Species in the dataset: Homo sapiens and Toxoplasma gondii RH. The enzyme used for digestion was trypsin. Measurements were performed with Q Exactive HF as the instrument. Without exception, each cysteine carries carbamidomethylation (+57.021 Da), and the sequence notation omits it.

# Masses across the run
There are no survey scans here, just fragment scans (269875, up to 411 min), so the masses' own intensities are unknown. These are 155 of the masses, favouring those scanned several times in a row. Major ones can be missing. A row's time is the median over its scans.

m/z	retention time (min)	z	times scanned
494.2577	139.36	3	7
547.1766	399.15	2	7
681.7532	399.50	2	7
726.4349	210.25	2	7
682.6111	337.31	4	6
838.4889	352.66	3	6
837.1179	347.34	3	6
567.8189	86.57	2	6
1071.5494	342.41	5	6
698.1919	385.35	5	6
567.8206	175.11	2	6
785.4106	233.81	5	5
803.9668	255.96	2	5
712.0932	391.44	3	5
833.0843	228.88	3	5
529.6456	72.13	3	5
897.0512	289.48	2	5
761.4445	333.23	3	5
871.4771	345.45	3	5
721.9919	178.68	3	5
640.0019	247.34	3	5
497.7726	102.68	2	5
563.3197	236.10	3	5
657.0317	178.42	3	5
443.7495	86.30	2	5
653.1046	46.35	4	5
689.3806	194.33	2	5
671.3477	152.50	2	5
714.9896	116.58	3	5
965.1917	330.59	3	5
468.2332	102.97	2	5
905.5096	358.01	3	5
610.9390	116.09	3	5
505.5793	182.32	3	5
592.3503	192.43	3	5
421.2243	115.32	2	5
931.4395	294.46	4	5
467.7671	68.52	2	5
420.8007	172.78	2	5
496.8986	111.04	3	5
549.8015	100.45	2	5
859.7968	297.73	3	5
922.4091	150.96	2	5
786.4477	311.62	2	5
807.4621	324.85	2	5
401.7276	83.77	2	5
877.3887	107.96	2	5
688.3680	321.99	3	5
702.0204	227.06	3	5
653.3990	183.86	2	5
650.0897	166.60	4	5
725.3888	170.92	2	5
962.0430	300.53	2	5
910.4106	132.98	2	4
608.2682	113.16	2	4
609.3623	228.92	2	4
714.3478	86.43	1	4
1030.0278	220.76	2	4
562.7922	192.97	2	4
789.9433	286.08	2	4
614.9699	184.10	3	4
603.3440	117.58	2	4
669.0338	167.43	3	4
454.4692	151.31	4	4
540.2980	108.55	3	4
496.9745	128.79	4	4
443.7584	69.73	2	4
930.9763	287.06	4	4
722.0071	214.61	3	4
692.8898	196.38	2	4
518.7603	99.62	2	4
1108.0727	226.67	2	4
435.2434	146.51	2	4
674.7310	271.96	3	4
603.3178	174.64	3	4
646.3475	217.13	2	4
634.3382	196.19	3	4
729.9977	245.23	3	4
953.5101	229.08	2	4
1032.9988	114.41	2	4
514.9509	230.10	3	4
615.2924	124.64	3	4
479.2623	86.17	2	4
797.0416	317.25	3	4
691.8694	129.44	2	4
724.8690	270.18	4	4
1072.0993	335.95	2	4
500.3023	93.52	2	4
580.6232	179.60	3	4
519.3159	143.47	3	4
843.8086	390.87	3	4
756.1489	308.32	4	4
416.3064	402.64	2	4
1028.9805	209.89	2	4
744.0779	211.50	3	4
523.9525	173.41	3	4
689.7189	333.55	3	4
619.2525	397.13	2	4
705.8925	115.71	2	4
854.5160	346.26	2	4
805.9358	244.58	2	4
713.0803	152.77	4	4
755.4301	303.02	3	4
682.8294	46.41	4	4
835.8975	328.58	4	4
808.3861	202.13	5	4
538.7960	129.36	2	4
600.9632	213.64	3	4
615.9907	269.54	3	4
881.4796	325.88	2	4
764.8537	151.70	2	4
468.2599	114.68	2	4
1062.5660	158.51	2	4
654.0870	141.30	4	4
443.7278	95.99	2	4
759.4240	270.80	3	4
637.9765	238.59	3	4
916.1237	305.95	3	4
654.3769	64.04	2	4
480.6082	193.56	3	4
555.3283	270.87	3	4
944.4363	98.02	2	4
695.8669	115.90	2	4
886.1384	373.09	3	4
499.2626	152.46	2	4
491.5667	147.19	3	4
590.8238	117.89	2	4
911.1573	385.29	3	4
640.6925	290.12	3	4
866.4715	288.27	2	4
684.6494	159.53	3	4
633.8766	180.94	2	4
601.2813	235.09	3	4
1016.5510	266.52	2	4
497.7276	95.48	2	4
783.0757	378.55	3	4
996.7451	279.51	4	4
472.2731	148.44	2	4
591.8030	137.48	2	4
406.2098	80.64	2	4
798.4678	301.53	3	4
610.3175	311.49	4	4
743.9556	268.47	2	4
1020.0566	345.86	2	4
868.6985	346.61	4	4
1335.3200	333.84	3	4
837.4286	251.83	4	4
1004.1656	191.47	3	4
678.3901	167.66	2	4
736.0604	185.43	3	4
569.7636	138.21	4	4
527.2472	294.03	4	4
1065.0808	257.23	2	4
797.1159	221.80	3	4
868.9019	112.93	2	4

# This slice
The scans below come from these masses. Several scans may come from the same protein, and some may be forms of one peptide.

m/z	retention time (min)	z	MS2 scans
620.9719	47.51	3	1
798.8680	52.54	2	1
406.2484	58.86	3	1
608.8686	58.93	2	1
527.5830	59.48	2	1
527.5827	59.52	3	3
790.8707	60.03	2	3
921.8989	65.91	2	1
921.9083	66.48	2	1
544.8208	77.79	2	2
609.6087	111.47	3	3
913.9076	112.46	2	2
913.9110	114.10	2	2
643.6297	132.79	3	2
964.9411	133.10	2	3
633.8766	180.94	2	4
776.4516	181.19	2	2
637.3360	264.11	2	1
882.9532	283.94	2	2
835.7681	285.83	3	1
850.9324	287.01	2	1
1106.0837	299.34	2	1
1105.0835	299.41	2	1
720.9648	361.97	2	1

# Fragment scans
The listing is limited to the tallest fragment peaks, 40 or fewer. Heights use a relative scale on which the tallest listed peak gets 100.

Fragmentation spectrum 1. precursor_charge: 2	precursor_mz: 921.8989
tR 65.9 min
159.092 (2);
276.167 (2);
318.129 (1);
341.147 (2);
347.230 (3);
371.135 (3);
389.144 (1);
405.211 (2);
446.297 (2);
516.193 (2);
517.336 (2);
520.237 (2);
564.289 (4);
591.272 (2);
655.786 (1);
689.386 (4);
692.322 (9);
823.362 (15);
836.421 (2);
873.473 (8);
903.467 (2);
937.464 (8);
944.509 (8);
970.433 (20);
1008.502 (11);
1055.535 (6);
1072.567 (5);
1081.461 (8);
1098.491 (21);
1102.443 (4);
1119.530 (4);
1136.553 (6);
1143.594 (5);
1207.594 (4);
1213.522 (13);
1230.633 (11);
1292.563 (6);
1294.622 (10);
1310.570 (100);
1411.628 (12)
Putative peptide: DSWCSAQATM(ox)GDAVSIK [strong, 90%]
Peak assignments: y3 = 347.230; y4 = 446.297; y5 = 517.336; y7 = 689.386; y8 = 836.421; y9 = 937.464; y10 = 1008.502; y11 = 1136.553; y12 = 1207.594; y13 = 1294.622; b3 = 389.144; y9-CH4SO = 873.473; y10-CH4SO = 944.509; y11-CH4SO = 1072.567; y11-NH3 = 1119.530; y12-CH4SO = 1143.594; y13-CH4SO = 1230.633; b3-H2O = 371.135; W immonium = 159.092

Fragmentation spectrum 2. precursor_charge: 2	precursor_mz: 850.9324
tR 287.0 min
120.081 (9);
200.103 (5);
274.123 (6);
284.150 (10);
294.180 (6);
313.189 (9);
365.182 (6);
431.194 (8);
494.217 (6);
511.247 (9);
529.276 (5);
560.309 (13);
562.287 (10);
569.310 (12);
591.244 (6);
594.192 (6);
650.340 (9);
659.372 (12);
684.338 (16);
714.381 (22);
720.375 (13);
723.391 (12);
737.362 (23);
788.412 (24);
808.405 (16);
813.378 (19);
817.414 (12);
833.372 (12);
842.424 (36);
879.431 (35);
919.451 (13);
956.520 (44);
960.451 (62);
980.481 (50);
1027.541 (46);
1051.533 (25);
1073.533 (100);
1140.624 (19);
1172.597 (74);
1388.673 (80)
Putative peptide: QALSEVLFEDFQFK [very strong, 99%]
Peak assignments: y2 = 294.180; y4 = 569.310; y5 = 684.338; y6 = 813.378; y7 = 960.451; y8 = 1073.533; y9 = 1172.597; y11 = 1388.673; b2 = 200.103; b3 = 313.189; b5-H2O = 511.247; parent-NH3^2 = 842.424; F immonium = 120.081
Looks chimeric with: LCYVALDFEQEMATAASSSSLEK [z=3] - b2 = 274.123; y6 = 650.340; b6 = 720.375; y8 = 808.405; y11 = 1051.533

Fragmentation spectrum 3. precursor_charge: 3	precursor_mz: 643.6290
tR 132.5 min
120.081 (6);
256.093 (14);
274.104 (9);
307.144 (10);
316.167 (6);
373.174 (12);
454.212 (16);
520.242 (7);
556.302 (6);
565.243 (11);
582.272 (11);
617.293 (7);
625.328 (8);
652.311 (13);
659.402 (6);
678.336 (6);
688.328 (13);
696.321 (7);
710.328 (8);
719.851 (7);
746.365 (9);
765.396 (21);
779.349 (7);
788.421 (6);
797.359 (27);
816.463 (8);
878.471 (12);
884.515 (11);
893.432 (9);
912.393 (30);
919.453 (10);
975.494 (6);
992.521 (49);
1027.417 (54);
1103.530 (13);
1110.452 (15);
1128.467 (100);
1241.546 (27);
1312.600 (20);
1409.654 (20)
Putative peptide: DSAVFPAITDDSQQFCK [very strong, 99%]
Peak assignments: y2 = 307.144; y3 = 454.212; y4 = 582.272; y5 = 710.328; y6 = 797.359; y7 = 912.393; y8 = 1027.417; y9 = 1128.467; y10 = 1241.546; y11 = 1312.600; y12 = 1409.654; b3 = 274.104; b4 = 373.174; b5 = 520.242; b6 = 617.293; b7 = 688.328; y4-NH3 = 565.243; y6-H2O = 779.349; y9-H2O = 1110.452; y12-H2O^2 = 696.321; b3-H2O = 256.093; internal-FPA = 316.167; F immonium = 120.081

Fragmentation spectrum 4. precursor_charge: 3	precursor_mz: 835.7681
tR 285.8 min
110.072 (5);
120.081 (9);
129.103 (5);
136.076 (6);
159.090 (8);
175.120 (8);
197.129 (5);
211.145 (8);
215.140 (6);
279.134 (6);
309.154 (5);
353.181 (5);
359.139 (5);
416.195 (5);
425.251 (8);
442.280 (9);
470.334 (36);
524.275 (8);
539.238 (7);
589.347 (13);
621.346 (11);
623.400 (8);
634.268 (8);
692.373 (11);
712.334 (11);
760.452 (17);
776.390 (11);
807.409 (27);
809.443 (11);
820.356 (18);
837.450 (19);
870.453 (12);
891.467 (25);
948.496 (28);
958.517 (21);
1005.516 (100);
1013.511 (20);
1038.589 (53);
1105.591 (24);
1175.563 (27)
Putative peptide: ELQPFACSEILLVGGSSQFPGLR [strong, 90%]
Peak assignments: y1 = 175.120; y4 = 442.280; y5 = 589.347; y8 = 891.467; y9 = 948.496; y10 = 1005.516; y4-NH3 = 425.251; b3-H2O = 353.181; a2 = 215.140; F immonium = 120.081

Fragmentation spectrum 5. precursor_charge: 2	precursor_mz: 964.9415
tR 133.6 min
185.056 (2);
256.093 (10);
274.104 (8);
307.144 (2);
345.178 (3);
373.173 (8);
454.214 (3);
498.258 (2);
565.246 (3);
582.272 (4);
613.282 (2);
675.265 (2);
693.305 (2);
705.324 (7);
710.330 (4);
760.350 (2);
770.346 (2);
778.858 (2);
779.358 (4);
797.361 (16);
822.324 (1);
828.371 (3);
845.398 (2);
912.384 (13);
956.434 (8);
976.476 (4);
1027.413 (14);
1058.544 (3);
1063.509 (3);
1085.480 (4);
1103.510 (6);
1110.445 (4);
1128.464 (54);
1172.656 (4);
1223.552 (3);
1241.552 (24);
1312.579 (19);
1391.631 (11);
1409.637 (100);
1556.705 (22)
Same neutral mass as scan 3, at another charge. Recurring here: that scan's y5, y6, y7, y8, y9, y10, y11 and y12.
Putative peptide: DSAVFPAITDDSQQFCK [very strong, 99%]
Peak assignments: y2 = 307.144; y3 = 454.214; y4 = 582.272; y5 = 710.330; y6 = 797.361; y7 = 912.384; y8 = 1027.413; y9 = 1128.464; y10 = 1241.552; y11 = 1312.579; y12 = 1409.637; y12^2 = 705.324; y13 = 1556.705; y13^2 = 778.858; b3 = 274.104; b4 = 373.173; y4-NH3 = 565.246; y5-NH3 = 693.305; y6-H2O = 779.358; y9-H2O = 1110.445; y12-H2O = 1391.631; y13-NH3^2 = 770.346; b2-H2O = 185.056; b3-H2O = 256.093; a4 = 345.178; parent-NH3^2 = 956.434; internal-PAITD = 498.258; internal-PAITDD = 613.282

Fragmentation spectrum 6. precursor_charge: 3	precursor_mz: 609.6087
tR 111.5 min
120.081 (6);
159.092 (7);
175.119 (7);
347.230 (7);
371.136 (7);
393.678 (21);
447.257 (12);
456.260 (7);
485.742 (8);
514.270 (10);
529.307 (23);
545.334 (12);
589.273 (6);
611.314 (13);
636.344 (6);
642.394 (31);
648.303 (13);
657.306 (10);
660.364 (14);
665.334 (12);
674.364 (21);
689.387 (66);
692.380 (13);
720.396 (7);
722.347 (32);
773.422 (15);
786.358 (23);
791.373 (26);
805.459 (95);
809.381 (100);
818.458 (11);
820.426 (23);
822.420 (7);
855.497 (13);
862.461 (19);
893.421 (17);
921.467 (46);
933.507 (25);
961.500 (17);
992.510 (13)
Compared with scan 1, the neutral mass is about 15.98 Da lighter. Shared peaks include that scan's y3 and y7. Shifted by that mass: scan 1's y8 to 820.426, y9 to 921.467, y10 to 992.510.
Putative peptide: DSWCSAQATMGDAVSIK [strong, 90%]
Peak assignments: y3 = 347.230; y7 = 689.387; y8 = 820.426; y9 = 921.467; y10 = 992.510; b3-H2O = 371.136; W immonium = 159.092

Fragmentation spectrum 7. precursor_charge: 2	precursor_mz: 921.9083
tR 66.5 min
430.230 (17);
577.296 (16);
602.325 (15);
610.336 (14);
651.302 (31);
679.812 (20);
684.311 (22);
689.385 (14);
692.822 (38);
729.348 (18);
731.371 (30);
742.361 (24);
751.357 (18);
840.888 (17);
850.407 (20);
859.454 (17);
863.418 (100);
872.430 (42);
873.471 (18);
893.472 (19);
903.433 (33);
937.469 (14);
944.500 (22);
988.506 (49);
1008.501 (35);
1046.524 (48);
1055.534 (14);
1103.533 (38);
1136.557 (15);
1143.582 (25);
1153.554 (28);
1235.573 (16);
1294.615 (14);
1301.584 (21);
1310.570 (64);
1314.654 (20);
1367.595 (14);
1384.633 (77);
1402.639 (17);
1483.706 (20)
Same precursor as scan 1. Shared peaks include scan 1's y7, y9, y10, y11 and y13.
Putative peptide: DSWCSAQATM(ox)GDAVSIK [strong, 90%]
Peak assignments: y7 = 689.385; y9 = 937.469; y10 = 1008.501; y11 = 1136.557; y13 = 1294.615; y9-CH4SO = 873.471; y10-CH4SO = 944.500

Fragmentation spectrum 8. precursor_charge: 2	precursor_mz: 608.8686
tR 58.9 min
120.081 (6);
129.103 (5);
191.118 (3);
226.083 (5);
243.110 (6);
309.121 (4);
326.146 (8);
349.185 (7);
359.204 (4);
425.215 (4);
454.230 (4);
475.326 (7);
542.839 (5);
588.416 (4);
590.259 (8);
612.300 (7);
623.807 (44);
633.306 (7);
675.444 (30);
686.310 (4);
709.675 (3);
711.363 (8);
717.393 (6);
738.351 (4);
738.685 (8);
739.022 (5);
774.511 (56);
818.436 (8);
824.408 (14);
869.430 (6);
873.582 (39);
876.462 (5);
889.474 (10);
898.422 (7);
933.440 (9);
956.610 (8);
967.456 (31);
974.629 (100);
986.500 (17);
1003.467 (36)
Putative peptide: NQTVVSISLKK [very strong, 99%]
Peak assignments: y4 = 475.326; y5 = 588.416; y6 = 675.444; y7 = 774.511; y8 = 873.582; y9 = 974.629; b2 = 243.110; y1-H2O = 129.103; y9-H2O = 956.610; y10-H2O^2 = 542.839; b2-NH3 = 226.083; b3-H2O = 326.146; b4-H2O = 425.215; b6-NH3 = 612.300

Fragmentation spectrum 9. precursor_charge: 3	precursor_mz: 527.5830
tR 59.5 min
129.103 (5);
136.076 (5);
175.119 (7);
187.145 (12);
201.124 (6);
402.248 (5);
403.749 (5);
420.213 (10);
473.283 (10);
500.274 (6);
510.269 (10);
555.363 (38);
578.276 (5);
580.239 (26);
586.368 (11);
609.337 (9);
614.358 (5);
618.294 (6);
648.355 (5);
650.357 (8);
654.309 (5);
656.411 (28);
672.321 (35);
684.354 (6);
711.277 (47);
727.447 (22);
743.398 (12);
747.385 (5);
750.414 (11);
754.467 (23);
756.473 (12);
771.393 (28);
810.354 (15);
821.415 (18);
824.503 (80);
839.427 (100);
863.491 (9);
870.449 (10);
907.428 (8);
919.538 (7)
Putative peptide: KEEIGDVVMCSEGK [strong, 90%]
Peak assignments: y4 = 420.213; y5 = 580.239; y6 = 711.277; y7 = 810.354; b4 = 500.274; b6 = 672.321; b7 = 771.393; b8 = 870.449; y1-H2O = 129.103; b6-H2O = 654.309; a7 = 743.398

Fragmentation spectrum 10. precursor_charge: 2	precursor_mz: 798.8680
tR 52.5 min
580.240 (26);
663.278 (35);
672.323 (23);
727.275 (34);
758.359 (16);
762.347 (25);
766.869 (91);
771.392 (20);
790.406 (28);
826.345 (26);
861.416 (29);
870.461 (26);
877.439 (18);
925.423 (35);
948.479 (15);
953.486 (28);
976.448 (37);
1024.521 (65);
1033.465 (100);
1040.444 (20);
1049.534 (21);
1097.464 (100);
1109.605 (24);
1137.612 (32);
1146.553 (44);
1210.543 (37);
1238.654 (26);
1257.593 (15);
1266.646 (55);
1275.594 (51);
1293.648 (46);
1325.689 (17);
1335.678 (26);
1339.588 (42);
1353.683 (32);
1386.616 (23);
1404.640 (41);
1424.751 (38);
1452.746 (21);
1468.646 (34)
Compared with scan 9, the neutral mass is about 15.99 Da heavier. Recurring here: scan 9's b6, b7, b8 and y5. Shifted by that mass: that scan's y6 to 727.275, y7 to 826.345.
Putative peptide: KEEIGDVVM(ox)CSEGK [very strong, 99%]
Peak assignments: y5 = 580.240; y6 = 727.275; y7 = 826.345; y8 = 925.423; y9 = 1040.444; y10 = 1097.464; y11 = 1210.543; y12 = 1339.588; y13 = 1468.646; b6 = 672.323; b7 = 771.392; b8 = 870.461; y6-CH4SO = 663.278; y7-CH4SO = 762.347; y8-CH4SO = 861.416; y9-CH4SO = 976.448; y10-CH4SO = 1033.465; y11-CH4SO = 1146.553; y12-CH4SO = 1275.594; y13-CH4SO = 1404.640; parent-CH4SO^2 = 766.869

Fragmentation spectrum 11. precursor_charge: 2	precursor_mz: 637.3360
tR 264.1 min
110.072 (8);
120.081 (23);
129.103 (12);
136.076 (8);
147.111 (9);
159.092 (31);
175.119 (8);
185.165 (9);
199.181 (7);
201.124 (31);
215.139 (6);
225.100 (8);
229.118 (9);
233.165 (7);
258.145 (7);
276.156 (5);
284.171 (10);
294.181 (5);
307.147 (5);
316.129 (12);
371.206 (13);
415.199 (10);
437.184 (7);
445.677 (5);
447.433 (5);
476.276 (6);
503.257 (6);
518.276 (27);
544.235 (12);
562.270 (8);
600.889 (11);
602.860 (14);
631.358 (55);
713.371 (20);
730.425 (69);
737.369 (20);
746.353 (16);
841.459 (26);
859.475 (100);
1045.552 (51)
Putative peptide: DLWEVLFSHK [very strong, 99%]
Peak assignments: y1 = 147.111; y2 = 284.171; y3 = 371.206; y4 = 518.276; y5 = 631.358; y6 = 730.425; y7 = 859.475; y8 = 1045.552; b2 = 229.118; b3 = 415.199; b4 = 544.235; y1-H2O = 129.103; y7-H2O = 841.459; a2 = 201.124; internal-SH = 225.100; internal-WE = 316.129; H immonium = 110.072; F immonium = 120.081; W immonium = 159.092

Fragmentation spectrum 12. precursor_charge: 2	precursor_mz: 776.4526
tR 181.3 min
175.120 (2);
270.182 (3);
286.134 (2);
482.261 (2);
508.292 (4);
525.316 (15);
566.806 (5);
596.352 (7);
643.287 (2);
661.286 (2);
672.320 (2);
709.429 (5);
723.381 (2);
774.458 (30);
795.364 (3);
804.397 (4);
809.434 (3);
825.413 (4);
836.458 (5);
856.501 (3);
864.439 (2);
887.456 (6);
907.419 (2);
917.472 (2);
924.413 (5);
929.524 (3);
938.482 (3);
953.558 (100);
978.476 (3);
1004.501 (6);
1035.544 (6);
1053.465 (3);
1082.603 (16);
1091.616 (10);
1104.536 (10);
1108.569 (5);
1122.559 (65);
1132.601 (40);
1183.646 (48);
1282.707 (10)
Putative peptide: GVIVTEPFLAPPGVR [very strong, 99%]
Peak assignments: y1 = 175.120; y5 = 525.316; y6 = 596.352; y7 = 709.429; y8 = 856.501; y9 = 953.558; y10 = 1082.603; y11 = 1183.646; y12 = 1282.707; b3 = 270.182; y5-NH3 = 508.292

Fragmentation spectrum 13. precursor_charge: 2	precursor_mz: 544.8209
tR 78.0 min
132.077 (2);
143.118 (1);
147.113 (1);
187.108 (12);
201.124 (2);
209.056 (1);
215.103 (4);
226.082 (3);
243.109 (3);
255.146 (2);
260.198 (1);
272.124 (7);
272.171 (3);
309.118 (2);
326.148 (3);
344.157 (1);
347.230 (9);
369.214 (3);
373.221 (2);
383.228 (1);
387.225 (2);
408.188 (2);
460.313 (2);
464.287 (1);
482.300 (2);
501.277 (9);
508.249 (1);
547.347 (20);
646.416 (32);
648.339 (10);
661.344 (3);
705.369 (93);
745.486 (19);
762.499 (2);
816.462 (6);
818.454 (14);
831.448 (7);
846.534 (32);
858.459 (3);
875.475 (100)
Against scan 8, the neutral mass is about 128.10 Da lighter. Shared peaks include scan 8's b2. Shifted by that mass: that scan's y4 to 347.230 (y3 here), y5 to 460.313 (y4 here), y6 to 547.347 (y5 here), y7 to 646.416 (y6 here), y8 to 745.486 (y7 here).
Putative peptide: NQTVVSISLK [very strong, 99%]
Peak assignments: y1 = 147.113; y2 = 260.198; y3 = 347.230; y4 = 460.313; y5 = 547.347; y6 = 646.416; y7 = 745.486; y8 = 846.534; b2 = 243.109; b3 = 344.157; b2-NH3 = 226.082; b3-H2O = 326.148; internal-TVVS = 387.225
Looks chimeric with: DVGLGFQTPR [z=2] - b2 = 215.103; b3 = 272.124; y2 = 272.171; y3 = 373.221; y4 = 501.277; y6 = 705.369; y7 = 818.454; y8 = 875.475

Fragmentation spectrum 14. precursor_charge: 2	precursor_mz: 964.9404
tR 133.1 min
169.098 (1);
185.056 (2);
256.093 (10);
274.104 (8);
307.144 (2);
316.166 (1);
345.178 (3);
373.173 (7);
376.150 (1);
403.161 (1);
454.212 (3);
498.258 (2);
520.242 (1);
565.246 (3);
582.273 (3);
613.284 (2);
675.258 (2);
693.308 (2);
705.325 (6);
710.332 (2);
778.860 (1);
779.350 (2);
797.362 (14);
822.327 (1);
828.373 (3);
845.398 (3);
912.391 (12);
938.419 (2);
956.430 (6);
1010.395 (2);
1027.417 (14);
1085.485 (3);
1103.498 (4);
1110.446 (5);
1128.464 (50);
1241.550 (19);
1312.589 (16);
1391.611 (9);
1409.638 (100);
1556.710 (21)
The same neutral mass as scan 3, at another charge. Shared peaks include that scan's y5, y6, y7, y8, y9, y10, y11 and y12.
Putative peptide: DSAVFPAITDDSQQFCK [very strong, 99%]
Peak assignments: y2 = 307.144; y3 = 454.212; y4 = 582.273; y5 = 710.332; y6 = 797.362; y7 = 912.391; y8 = 1027.417; y9 = 1128.464; y10 = 1241.550; y11 = 1312.589; y12 = 1409.638; y12^2 = 705.325; y13 = 1556.710; y13^2 = 778.860; b3 = 274.104; b4 = 373.173; b5 = 520.242; y4-NH3 = 565.246; y5-NH3 = 693.308; y6-H2O = 779.350; y8-NH3 = 1010.395; y9-H2O = 1110.446; b2-H2O = 185.056; b3-H2O = 256.093; a4 = 345.178; parent-NH3^2 = 956.430; internal-PA = 169.098; internal-FPA = 316.166; internal-PAITD = 498.258; internal-PAITDD = 613.284

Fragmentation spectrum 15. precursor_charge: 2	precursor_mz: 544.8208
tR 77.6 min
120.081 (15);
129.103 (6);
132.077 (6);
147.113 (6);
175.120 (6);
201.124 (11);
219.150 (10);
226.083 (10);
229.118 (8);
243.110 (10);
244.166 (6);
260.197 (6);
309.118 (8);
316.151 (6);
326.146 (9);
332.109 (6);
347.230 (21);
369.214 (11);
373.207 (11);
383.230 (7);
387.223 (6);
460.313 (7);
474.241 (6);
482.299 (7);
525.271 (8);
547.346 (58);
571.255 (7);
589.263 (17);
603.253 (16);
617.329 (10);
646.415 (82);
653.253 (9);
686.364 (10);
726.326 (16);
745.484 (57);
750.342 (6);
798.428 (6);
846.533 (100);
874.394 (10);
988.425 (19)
The same precursor as scan 13 and at about the same time. The peaks in common include scan 13's y1, y2, y3, y4, y5, y6, y7 and y8.
Putative peptide: NQTVVSISLK [very strong, 99%]
Peak assignments: y1 = 147.113; y2 = 260.197; y3 = 347.230; y4 = 460.313; y5 = 547.346; y6 = 646.415; y7 = 745.484; y8 = 846.533; b2 = 243.110; y1-H2O = 129.103; b2-NH3 = 226.083; b3-H2O = 326.146; b5-NH3 = 525.271; internal-TV = 201.124; internal-TVVS = 387.223

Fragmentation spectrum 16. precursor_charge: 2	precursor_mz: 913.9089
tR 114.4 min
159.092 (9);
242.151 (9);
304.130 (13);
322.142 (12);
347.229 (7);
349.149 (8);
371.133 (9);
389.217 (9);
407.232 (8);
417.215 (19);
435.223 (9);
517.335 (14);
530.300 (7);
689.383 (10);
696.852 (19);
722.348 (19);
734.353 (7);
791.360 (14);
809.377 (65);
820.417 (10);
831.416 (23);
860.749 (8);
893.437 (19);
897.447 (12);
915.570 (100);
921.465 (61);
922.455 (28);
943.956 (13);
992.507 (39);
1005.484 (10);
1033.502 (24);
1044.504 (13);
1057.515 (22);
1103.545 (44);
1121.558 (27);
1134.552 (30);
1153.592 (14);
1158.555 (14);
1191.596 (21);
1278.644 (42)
Same neutral mass as scan 6, in a different charge state, but 3 min later. Recurring here: that scan's y3, y7, y8, y9 and y10.
Putative peptide: DSWCSAQATMGDAVSIK [very strong, 99%]
Peak assignments: y3 = 347.229; y5 = 517.335; y7 = 689.383; y8 = 820.417; y9 = 921.465; y10 = 992.507; y12 = 1191.596; y13 = 1278.644; y11-NH3 = 1103.545; b3-H2O = 371.133; internal-ATM = 304.130; W immonium = 159.092

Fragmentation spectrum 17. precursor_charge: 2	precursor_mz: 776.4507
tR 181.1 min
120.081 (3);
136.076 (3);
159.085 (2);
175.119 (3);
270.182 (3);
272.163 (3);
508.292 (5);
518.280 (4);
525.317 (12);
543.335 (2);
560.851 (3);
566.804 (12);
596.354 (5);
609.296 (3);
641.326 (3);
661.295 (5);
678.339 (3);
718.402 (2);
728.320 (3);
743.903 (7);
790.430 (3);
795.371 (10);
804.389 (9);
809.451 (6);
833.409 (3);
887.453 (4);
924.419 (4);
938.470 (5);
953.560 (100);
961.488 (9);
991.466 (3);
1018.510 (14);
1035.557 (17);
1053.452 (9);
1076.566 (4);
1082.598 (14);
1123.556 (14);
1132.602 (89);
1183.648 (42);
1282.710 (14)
Same precursor as scan 12 and at about the same time. The peaks in common include scan 12's b3, y1, y5, y6, y9, y10, y11 and y12.
Putative peptide: GVIVTEPFLAPPGVR [very strong, 99%]
Peak assignments: y1 = 175.119; y5 = 525.317; y6 = 596.354; y9 = 953.560; y10 = 1082.598; y11 = 1183.648; y12 = 1282.710; b3 = 270.182; y5-NH3 = 508.292; F immonium = 120.081

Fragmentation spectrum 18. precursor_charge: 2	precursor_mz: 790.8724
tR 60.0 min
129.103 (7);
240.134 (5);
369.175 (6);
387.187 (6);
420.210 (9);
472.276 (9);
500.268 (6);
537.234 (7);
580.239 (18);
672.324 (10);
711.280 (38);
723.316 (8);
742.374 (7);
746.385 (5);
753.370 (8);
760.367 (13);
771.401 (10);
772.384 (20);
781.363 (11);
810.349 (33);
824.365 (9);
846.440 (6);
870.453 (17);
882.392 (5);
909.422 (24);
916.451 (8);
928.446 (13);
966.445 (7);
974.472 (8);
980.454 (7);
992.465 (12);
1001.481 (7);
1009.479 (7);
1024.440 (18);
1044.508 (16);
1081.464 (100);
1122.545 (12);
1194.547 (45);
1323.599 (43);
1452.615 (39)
The same neutral mass as scan 9, at another charge. Shared peaks include scan 9's b4, b6, b7, b8, y4, y5, y6 and y7.
Putative peptide: KEEIGDVVMCSEGK [very strong, 99%]
Peak assignments: y4 = 420.210; y5 = 580.239; y6 = 711.280; y7 = 810.349; y8 = 909.422; y9 = 1024.440; y10 = 1081.464; y11 = 1194.547; y12 = 1323.599; y13 = 1452.615; b3 = 387.187; b4 = 500.268; b6 = 672.324; b7 = 771.401; b8 = 870.453; b9 = 1001.481; y1-H2O = 129.103; b2-H2O = 240.134; b3-H2O = 369.175; b7-H2O = 753.370; a4 = 472.276

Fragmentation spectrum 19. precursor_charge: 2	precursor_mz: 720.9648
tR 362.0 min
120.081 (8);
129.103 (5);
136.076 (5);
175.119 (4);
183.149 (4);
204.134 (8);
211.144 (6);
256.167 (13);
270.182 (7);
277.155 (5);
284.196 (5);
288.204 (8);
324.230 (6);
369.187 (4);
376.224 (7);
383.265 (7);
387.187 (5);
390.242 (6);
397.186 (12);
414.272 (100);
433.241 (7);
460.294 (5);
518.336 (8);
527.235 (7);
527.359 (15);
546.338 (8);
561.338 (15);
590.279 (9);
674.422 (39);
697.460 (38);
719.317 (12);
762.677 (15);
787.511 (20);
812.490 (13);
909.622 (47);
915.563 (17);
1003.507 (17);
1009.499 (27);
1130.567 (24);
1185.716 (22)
Putative peptide: GVVYLLVGLLPLGK [strong, 90%]
Peak assignments: y2 = 204.134; y4 = 414.272; y5 = 527.359; y7 = 697.460; y9 = 909.622; b3 = 256.167; a2 = 129.103; internal-LVG = 270.182; internal-GLL = 284.196; internal-LLP = 324.230; internal-VYL = 376.224; internal-LLVG = 383.265; internal-YLL = 390.242; Y immonium = 136.076

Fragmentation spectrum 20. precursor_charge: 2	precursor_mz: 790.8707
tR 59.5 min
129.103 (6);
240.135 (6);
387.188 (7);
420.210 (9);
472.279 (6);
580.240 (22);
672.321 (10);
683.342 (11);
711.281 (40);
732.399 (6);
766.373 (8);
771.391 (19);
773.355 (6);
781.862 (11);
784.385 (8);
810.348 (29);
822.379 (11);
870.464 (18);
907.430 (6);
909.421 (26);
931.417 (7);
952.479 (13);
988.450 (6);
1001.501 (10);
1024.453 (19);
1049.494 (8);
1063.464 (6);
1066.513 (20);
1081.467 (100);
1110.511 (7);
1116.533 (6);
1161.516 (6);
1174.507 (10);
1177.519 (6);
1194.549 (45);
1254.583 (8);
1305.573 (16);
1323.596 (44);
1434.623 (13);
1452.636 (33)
The same neutral mass as scan 9, in a different charge state and at about the same time. Shared peaks include scan 9's b6, b7, b8, y4, y5, y6 and y7.
Putative peptide: KEEIGDVVMCSEGK [very strong, 99%]
Peak assignments: y4 = 420.210; y5 = 580.240; y6 = 711.281; y7 = 810.348; y8 = 909.421; y9 = 1024.453; y10 = 1081.467; y11 = 1194.549; y12 = 1323.596; y13 = 1452.636; b3 = 387.188; b6 = 672.321; b7 = 771.391; b8 = 870.464; b9 = 1001.501; b13 = 1434.623; y1-H2O = 129.103; y10-H2O = 1063.464; y11-NH3 = 1177.519; y12-H2O = 1305.573; b2-H2O = 240.135; parent-H2O^2 = 781.862

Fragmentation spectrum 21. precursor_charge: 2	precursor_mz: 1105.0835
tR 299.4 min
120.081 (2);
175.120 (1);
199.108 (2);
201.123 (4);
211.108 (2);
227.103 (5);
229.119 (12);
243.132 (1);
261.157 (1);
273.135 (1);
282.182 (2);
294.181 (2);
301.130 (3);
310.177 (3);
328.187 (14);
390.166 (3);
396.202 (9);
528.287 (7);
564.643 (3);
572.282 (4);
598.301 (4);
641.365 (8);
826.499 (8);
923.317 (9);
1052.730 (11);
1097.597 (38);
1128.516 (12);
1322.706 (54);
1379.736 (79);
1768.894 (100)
Putative peptide: EVVLPEYGPGASNAAILSFFK [strong, 90%]
Peak assignments: y2 = 294.181; y4 = 528.287; y5 = 641.365; y10 = 1097.597; y13 = 1322.706; y14 = 1379.736; b2 = 229.119; b3 = 328.187; b18 = 1768.894; b2-H2O = 211.108; b3-H2O = 310.177; a2 = 201.123; internal-PE-CO = 199.108; internal-PE = 227.103; internal-PEY = 390.166; F immonium = 120.081

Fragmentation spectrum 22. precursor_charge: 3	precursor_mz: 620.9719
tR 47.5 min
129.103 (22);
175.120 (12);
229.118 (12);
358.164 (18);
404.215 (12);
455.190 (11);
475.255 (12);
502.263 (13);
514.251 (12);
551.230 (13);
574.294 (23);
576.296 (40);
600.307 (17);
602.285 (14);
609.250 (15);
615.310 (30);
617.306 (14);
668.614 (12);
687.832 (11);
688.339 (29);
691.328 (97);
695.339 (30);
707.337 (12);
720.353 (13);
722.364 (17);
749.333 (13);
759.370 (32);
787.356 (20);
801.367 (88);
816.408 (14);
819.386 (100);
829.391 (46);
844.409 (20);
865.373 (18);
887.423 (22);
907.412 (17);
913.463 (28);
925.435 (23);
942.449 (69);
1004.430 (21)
Putative peptide: IDEIKNDNVQDTAEQK at M+1 [strong, 90%]
Peak assignments: y3 = 404.215; y4 = 475.255; y5 = 576.296; y6 = 691.328; y7 = 819.386; y12^2 = 695.339; y14^2 = 816.408; b2 = 229.118; b3 = 358.164; b8 = 942.449; y1-H2O = 129.103; y7-H2O = 801.367; b8-NH3 = 925.435

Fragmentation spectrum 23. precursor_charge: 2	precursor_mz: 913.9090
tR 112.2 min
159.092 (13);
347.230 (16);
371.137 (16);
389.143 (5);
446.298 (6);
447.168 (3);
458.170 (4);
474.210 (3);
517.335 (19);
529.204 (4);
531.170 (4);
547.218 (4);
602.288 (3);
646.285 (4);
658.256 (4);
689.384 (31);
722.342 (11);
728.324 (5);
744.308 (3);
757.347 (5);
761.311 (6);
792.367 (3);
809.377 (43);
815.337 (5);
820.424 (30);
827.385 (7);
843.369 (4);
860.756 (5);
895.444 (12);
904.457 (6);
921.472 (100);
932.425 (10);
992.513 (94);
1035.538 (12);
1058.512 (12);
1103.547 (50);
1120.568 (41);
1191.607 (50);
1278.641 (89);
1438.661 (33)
Same precursor as scan 16, but 2 min earlier. The peaks in common include scan 16's y3, y5, y7, y8, y9, y10, y12 and y13.
Putative peptide: DSWCSAQATMGDAVSIK [very strong, 99%]
Peak assignments: y3 = 347.230; y4 = 446.298; y5 = 517.335; y7 = 689.384; y8 = 820.424; y9 = 921.472; y10 = 992.513; y11 = 1120.568; y12 = 1191.607; y13 = 1278.641; y14 = 1438.661; b3 = 389.143; y11-NH3 = 1103.547; b3-H2O = 371.137; b4-H2O = 531.170; internal-CSAQ = 447.168; W immonium = 159.092

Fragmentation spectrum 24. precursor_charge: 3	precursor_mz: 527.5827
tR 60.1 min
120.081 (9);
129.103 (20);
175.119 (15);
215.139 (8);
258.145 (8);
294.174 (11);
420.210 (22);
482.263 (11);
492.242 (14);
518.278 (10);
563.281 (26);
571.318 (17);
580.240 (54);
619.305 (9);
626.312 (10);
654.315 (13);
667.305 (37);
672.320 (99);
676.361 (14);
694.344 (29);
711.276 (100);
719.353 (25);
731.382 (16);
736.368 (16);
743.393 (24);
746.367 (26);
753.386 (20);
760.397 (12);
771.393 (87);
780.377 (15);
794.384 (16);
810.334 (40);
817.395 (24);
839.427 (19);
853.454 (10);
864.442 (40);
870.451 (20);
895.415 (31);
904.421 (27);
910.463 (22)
The same neutral mass as scan 20, in a different charge state. Shared peaks include that scan's b6, b7, b8, y4, y5, y6 and y7.
Putative peptide: KEEIGDVVMCSEGK [strong, 90%]
Peak assignments: y4 = 420.210; y5 = 580.240; y6 = 711.276; y7 = 810.334; b2 = 258.145; b6 = 672.320; b7 = 771.393; b8 = 870.451; y1-H2O = 129.103; b4-H2O = 482.263; b6-H2O = 654.315; b7-H2O = 753.386; b9-H2O^2 = 492.242; a7 = 743.393

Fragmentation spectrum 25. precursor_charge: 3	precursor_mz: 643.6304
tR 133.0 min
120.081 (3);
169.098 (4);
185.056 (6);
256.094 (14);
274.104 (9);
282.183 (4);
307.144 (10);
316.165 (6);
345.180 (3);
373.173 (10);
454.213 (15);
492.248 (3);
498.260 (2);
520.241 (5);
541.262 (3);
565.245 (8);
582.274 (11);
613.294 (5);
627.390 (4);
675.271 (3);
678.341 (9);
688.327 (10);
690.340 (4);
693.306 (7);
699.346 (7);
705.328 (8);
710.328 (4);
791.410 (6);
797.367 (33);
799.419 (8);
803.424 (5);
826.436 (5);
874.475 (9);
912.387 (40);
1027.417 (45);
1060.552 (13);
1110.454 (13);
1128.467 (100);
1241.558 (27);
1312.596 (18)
The same neutral mass as scan 5, at another charge. Recurring here: that scan's y5, y6, y7, y8, y9, y10, y11 and y12^2.
Putative peptide: DSAVFPAITDDSQQFCK [very strong, 99%]
Peak assignments: y2 = 307.144; y3 = 454.213; y4 = 582.274; y5 = 710.328; y6 = 797.367; y7 = 912.387; y8 = 1027.417; y9 = 1128.467; y10 = 1241.558; y11 = 1312.596; y12^2 = 705.328; b3 = 274.104; b4 = 373.173; b5 = 520.241; b7 = 688.327; y4-NH3 = 565.245; y5-NH3 = 693.306; y9-H2O = 1110.454; b2-H2O = 185.056; b3-H2O = 256.094; a4 = 345.180; a5 = 492.248; internal-PA = 169.098; internal-PAI = 282.183; internal-FPA = 316.165; internal-PAITD = 498.260; F immonium = 120.081

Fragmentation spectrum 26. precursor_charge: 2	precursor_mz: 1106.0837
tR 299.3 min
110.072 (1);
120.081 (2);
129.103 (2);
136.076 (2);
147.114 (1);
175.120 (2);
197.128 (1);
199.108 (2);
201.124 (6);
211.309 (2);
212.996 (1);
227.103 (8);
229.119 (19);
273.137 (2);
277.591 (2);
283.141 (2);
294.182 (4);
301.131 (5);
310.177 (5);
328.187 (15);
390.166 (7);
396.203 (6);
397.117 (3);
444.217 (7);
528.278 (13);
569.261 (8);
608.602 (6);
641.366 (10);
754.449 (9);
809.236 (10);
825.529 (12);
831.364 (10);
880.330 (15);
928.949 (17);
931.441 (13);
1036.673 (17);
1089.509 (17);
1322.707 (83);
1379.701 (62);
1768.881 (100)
Putative peptide: EVVLPEYGPGASNAAILSFFK at M+2 [strong, 90%]
Peak assignments: y1 = 147.114; y2 = 294.182; y4 = 528.278; y5 = 641.366; y6 = 754.449; y13 = 1322.707; b2 = 229.119; b3 = 328.187; y1-H2O = 129.103; b3-H2O = 310.177; a2 = 201.124; internal-PE-CO = 199.108; internal-PE = 227.103; internal-GPGA = 283.141; internal-PEY = 390.166; F immonium = 120.081; Y immonium = 136.076

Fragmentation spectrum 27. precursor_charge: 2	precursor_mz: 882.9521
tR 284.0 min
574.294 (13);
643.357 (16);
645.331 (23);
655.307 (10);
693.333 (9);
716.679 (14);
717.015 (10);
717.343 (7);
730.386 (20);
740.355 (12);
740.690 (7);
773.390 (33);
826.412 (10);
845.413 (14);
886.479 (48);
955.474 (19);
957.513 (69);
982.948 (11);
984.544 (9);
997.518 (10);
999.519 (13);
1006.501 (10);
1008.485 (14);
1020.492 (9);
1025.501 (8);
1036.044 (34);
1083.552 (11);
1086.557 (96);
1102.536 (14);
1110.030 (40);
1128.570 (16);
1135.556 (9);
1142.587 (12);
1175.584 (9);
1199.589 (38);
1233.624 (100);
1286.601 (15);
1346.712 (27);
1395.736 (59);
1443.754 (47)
Putative peptide: SFSPLFEALQAAAQER [very strong, 99%]
Peak assignments: y5 = 574.294; y6 = 645.331; y7 = 773.390; y8 = 886.479; y9 = 957.513; y10 = 1086.557; y11 = 1233.624; y12 = 1346.712; y13 = 1443.754

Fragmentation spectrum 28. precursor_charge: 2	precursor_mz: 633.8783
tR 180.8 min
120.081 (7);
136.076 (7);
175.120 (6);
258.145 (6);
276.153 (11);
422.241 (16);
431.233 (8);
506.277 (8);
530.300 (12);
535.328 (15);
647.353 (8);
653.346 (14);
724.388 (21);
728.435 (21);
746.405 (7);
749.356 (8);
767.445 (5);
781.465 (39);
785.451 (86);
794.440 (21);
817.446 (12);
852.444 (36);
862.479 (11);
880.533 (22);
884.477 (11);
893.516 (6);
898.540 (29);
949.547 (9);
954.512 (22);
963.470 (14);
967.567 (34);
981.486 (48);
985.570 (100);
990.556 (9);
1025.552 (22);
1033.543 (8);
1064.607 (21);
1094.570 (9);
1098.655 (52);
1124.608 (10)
Putative peptide: APLSLGPLLETR [very strong, 99%]
Peak assignments: y1 = 175.120; y6 = 728.435; y7 = 785.451; y8 = 898.540; y9 = 985.570; y10 = 1098.655; y7-H2O = 767.445; y8-H2O = 880.533; y9-H2O = 967.567; internal-SLG = 258.145

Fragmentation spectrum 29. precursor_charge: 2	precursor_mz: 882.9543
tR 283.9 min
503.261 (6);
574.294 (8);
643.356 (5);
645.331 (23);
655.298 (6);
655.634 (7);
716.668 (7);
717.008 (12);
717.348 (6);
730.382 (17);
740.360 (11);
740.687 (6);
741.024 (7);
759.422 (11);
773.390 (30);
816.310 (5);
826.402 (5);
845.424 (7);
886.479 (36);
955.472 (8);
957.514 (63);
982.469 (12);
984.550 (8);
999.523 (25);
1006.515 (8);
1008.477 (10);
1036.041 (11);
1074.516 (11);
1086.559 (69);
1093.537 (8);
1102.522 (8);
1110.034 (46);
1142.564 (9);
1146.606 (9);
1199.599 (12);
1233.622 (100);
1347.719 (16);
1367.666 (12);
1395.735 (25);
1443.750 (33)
The same precursor as scan 27 and at about the same time. Shared peaks include scan 27's y5, y6, y7, y8, y9, y10, y11 and y13.
Putative peptide: SFSPLFEALQAAAQER [very strong, 99%]
Peak assignments: y4 = 503.261; y5 = 574.294; y6 = 645.331; y7 = 773.390; y8 = 886.479; y9 = 957.514; y10 = 1086.559; y11 = 1233.622; y13 = 1443.750

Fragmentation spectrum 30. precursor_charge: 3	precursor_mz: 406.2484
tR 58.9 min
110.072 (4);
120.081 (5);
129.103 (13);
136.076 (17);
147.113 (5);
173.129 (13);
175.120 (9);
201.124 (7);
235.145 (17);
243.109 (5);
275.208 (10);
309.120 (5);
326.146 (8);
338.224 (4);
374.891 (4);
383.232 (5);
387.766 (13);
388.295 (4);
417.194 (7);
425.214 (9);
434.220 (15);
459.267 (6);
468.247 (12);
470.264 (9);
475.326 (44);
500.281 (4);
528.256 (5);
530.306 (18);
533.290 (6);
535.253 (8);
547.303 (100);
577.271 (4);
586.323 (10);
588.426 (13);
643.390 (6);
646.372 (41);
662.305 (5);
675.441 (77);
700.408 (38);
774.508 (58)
The same neutral mass as scan 8, in a different charge state and at about the same time. Recurring here: that scan's b2, y4, y6 and y7.
Putative peptide: NQTVVSISLKK [very strong, 99%]
Peak assignments: y1 = 147.113; y2 = 275.208; y3 = 388.295; y4 = 475.326; y6 = 675.441; y6^2 = 338.224; y7 = 774.508; b2 = 243.109; y1-H2O = 129.103; b3-H2O = 326.146; b4-H2O = 425.214

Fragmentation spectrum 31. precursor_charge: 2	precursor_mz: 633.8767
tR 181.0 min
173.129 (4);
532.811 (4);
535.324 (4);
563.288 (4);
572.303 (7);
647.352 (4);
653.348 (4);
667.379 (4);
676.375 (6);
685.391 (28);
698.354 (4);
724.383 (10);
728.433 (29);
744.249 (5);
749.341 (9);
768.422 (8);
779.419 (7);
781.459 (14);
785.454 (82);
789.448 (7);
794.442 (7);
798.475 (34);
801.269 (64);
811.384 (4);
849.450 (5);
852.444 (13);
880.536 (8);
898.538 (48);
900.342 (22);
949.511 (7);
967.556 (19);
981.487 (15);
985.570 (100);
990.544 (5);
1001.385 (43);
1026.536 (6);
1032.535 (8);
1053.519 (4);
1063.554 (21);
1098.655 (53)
The same precursor as scan 28 and at about the same time. Recurring here: scan 28's y6, y7, y8, y9 and y10.
Putative peptide: APLSLGPLLETR [strong, 90%]
Peak assignments: y6 = 728.433; y7 = 785.454; y8 = 898.538; y9 = 985.570; y10 = 1098.655; y7-NH3 = 768.422; y9-H2O = 967.556

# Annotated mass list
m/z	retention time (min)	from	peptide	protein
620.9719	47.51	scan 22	IDEIKNDNVQDTAEQK at M+1	FAS
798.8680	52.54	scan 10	KEEIGDVVM(ox)CSEGK	SAG-related sequence SRS48E (A0A125YYK7)
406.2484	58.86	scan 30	NQTVVSISLKK	SAG-related sequence SRS48E (A0A125YYK7)
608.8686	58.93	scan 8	NQTVVSISLKK	SAG-related sequence SRS48E (A0A125YYK7)
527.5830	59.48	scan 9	KEEIGDVVMCSEGK	SAG-related sequence SRS48E (A0A125YYK7)
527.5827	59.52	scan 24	KEEIGDVVMCSEGK	SAG-related sequence SRS48E (A0A125YYK7)
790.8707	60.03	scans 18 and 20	KEEIGDVVMCSEGK	SAG-related sequence SRS48E (A0A125YYK7)
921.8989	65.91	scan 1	DSWCSAQATM(ox)GDAVSIK	SAG-related sequence SRS48E (A0A125YYK7)
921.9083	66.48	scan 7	DSWCSAQATM(ox)GDAVSIK	SAG-related sequence SRS48E (A0A125YYK7)
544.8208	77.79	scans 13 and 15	NQTVVSISLK	SAG-related sequence SRS48E (A0A125YYK7)
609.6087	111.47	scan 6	DSWCSAQATMGDAVSIK	SAG-related sequence SRS48E (A0A125YYK7)
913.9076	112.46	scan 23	DSWCSAQATMGDAVSIK	SAG-related sequence SRS48E (A0A125YYK7)
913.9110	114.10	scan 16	DSWCSAQATMGDAVSIK	SAG-related sequence SRS48E (A0A125YYK7)
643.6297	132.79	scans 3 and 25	DSAVFPAITDDSQQFCK	SAG-related sequence SRS48E (A0A125YYK7)
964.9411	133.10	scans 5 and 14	DSAVFPAITDDSQQFCK	SAG-related sequence SRS48E (A0A125YYK7)
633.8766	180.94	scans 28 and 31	APLSLGPLLETR	Dynactin subunit 4 (B6K9R7)
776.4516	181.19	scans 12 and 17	GVIVTEPFLAPPGVR	Actin-like protein ALP 5 (A0A7J6K4N6)
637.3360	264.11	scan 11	DLWEVLFSHK	Actin-like protein ALP 5 (A0A7J6K4N6)
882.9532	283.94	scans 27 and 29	SFSPLFEALQAAAQER	Dynactin subunit 4 (B6K9R7)
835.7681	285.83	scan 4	ELQPFACSEILLVGGSSQFPGLR	Actin-like protein ALP 5 (A0A7J6K4N6)
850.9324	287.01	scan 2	QALSEVLFEDFQFK	Actin-like protein ALP 5 (A0A7J6K4N6)
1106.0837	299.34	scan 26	EVVLPEYGPGASNAAILSFFK at M+2	Actin-like protein ALP 5 (A0A7J6K4N6)
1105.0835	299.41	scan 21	EVVLPEYGPGASNAAILSFFK	Actin-like protein ALP 5 (A0A7J6K4N6)
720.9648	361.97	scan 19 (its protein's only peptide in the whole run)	GVVYLLVGLLPLGK	COPI associated protein (A0A0F7V3K8) (rests on one peptide)

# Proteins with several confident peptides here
- Scans 1, 3, 5, 6, 7, 8, 9, 10, 13, 14, 15, 16, 18, 20, 23, 24, 25 and 30: 5 peptides of SAG-related sequence SRS48E (TGVEG_296640, A0A125YYK7, Toxoplasma gondii). These scans cover residues 37-61 and 73-106 of its 197 residues.
- Scans 2, 4, 11, 12, 17, 21 and 26: 5 peptides of Actin-like protein ALP 5 (TGRH88_072210, A0A7J6K4N6, Toxoplasma gondii). These scans cover residues 86-95, 109-137, 415-435 and 512-534 of its 612 residues.
- Scans 27, 28, 29 and 31: 2 peptides of Dynactin subunit 4 (BN1205_101340, B6K9R7, Toxoplasma gondii). These scans cover residues 28-39 and 214-229 of its 689 residues.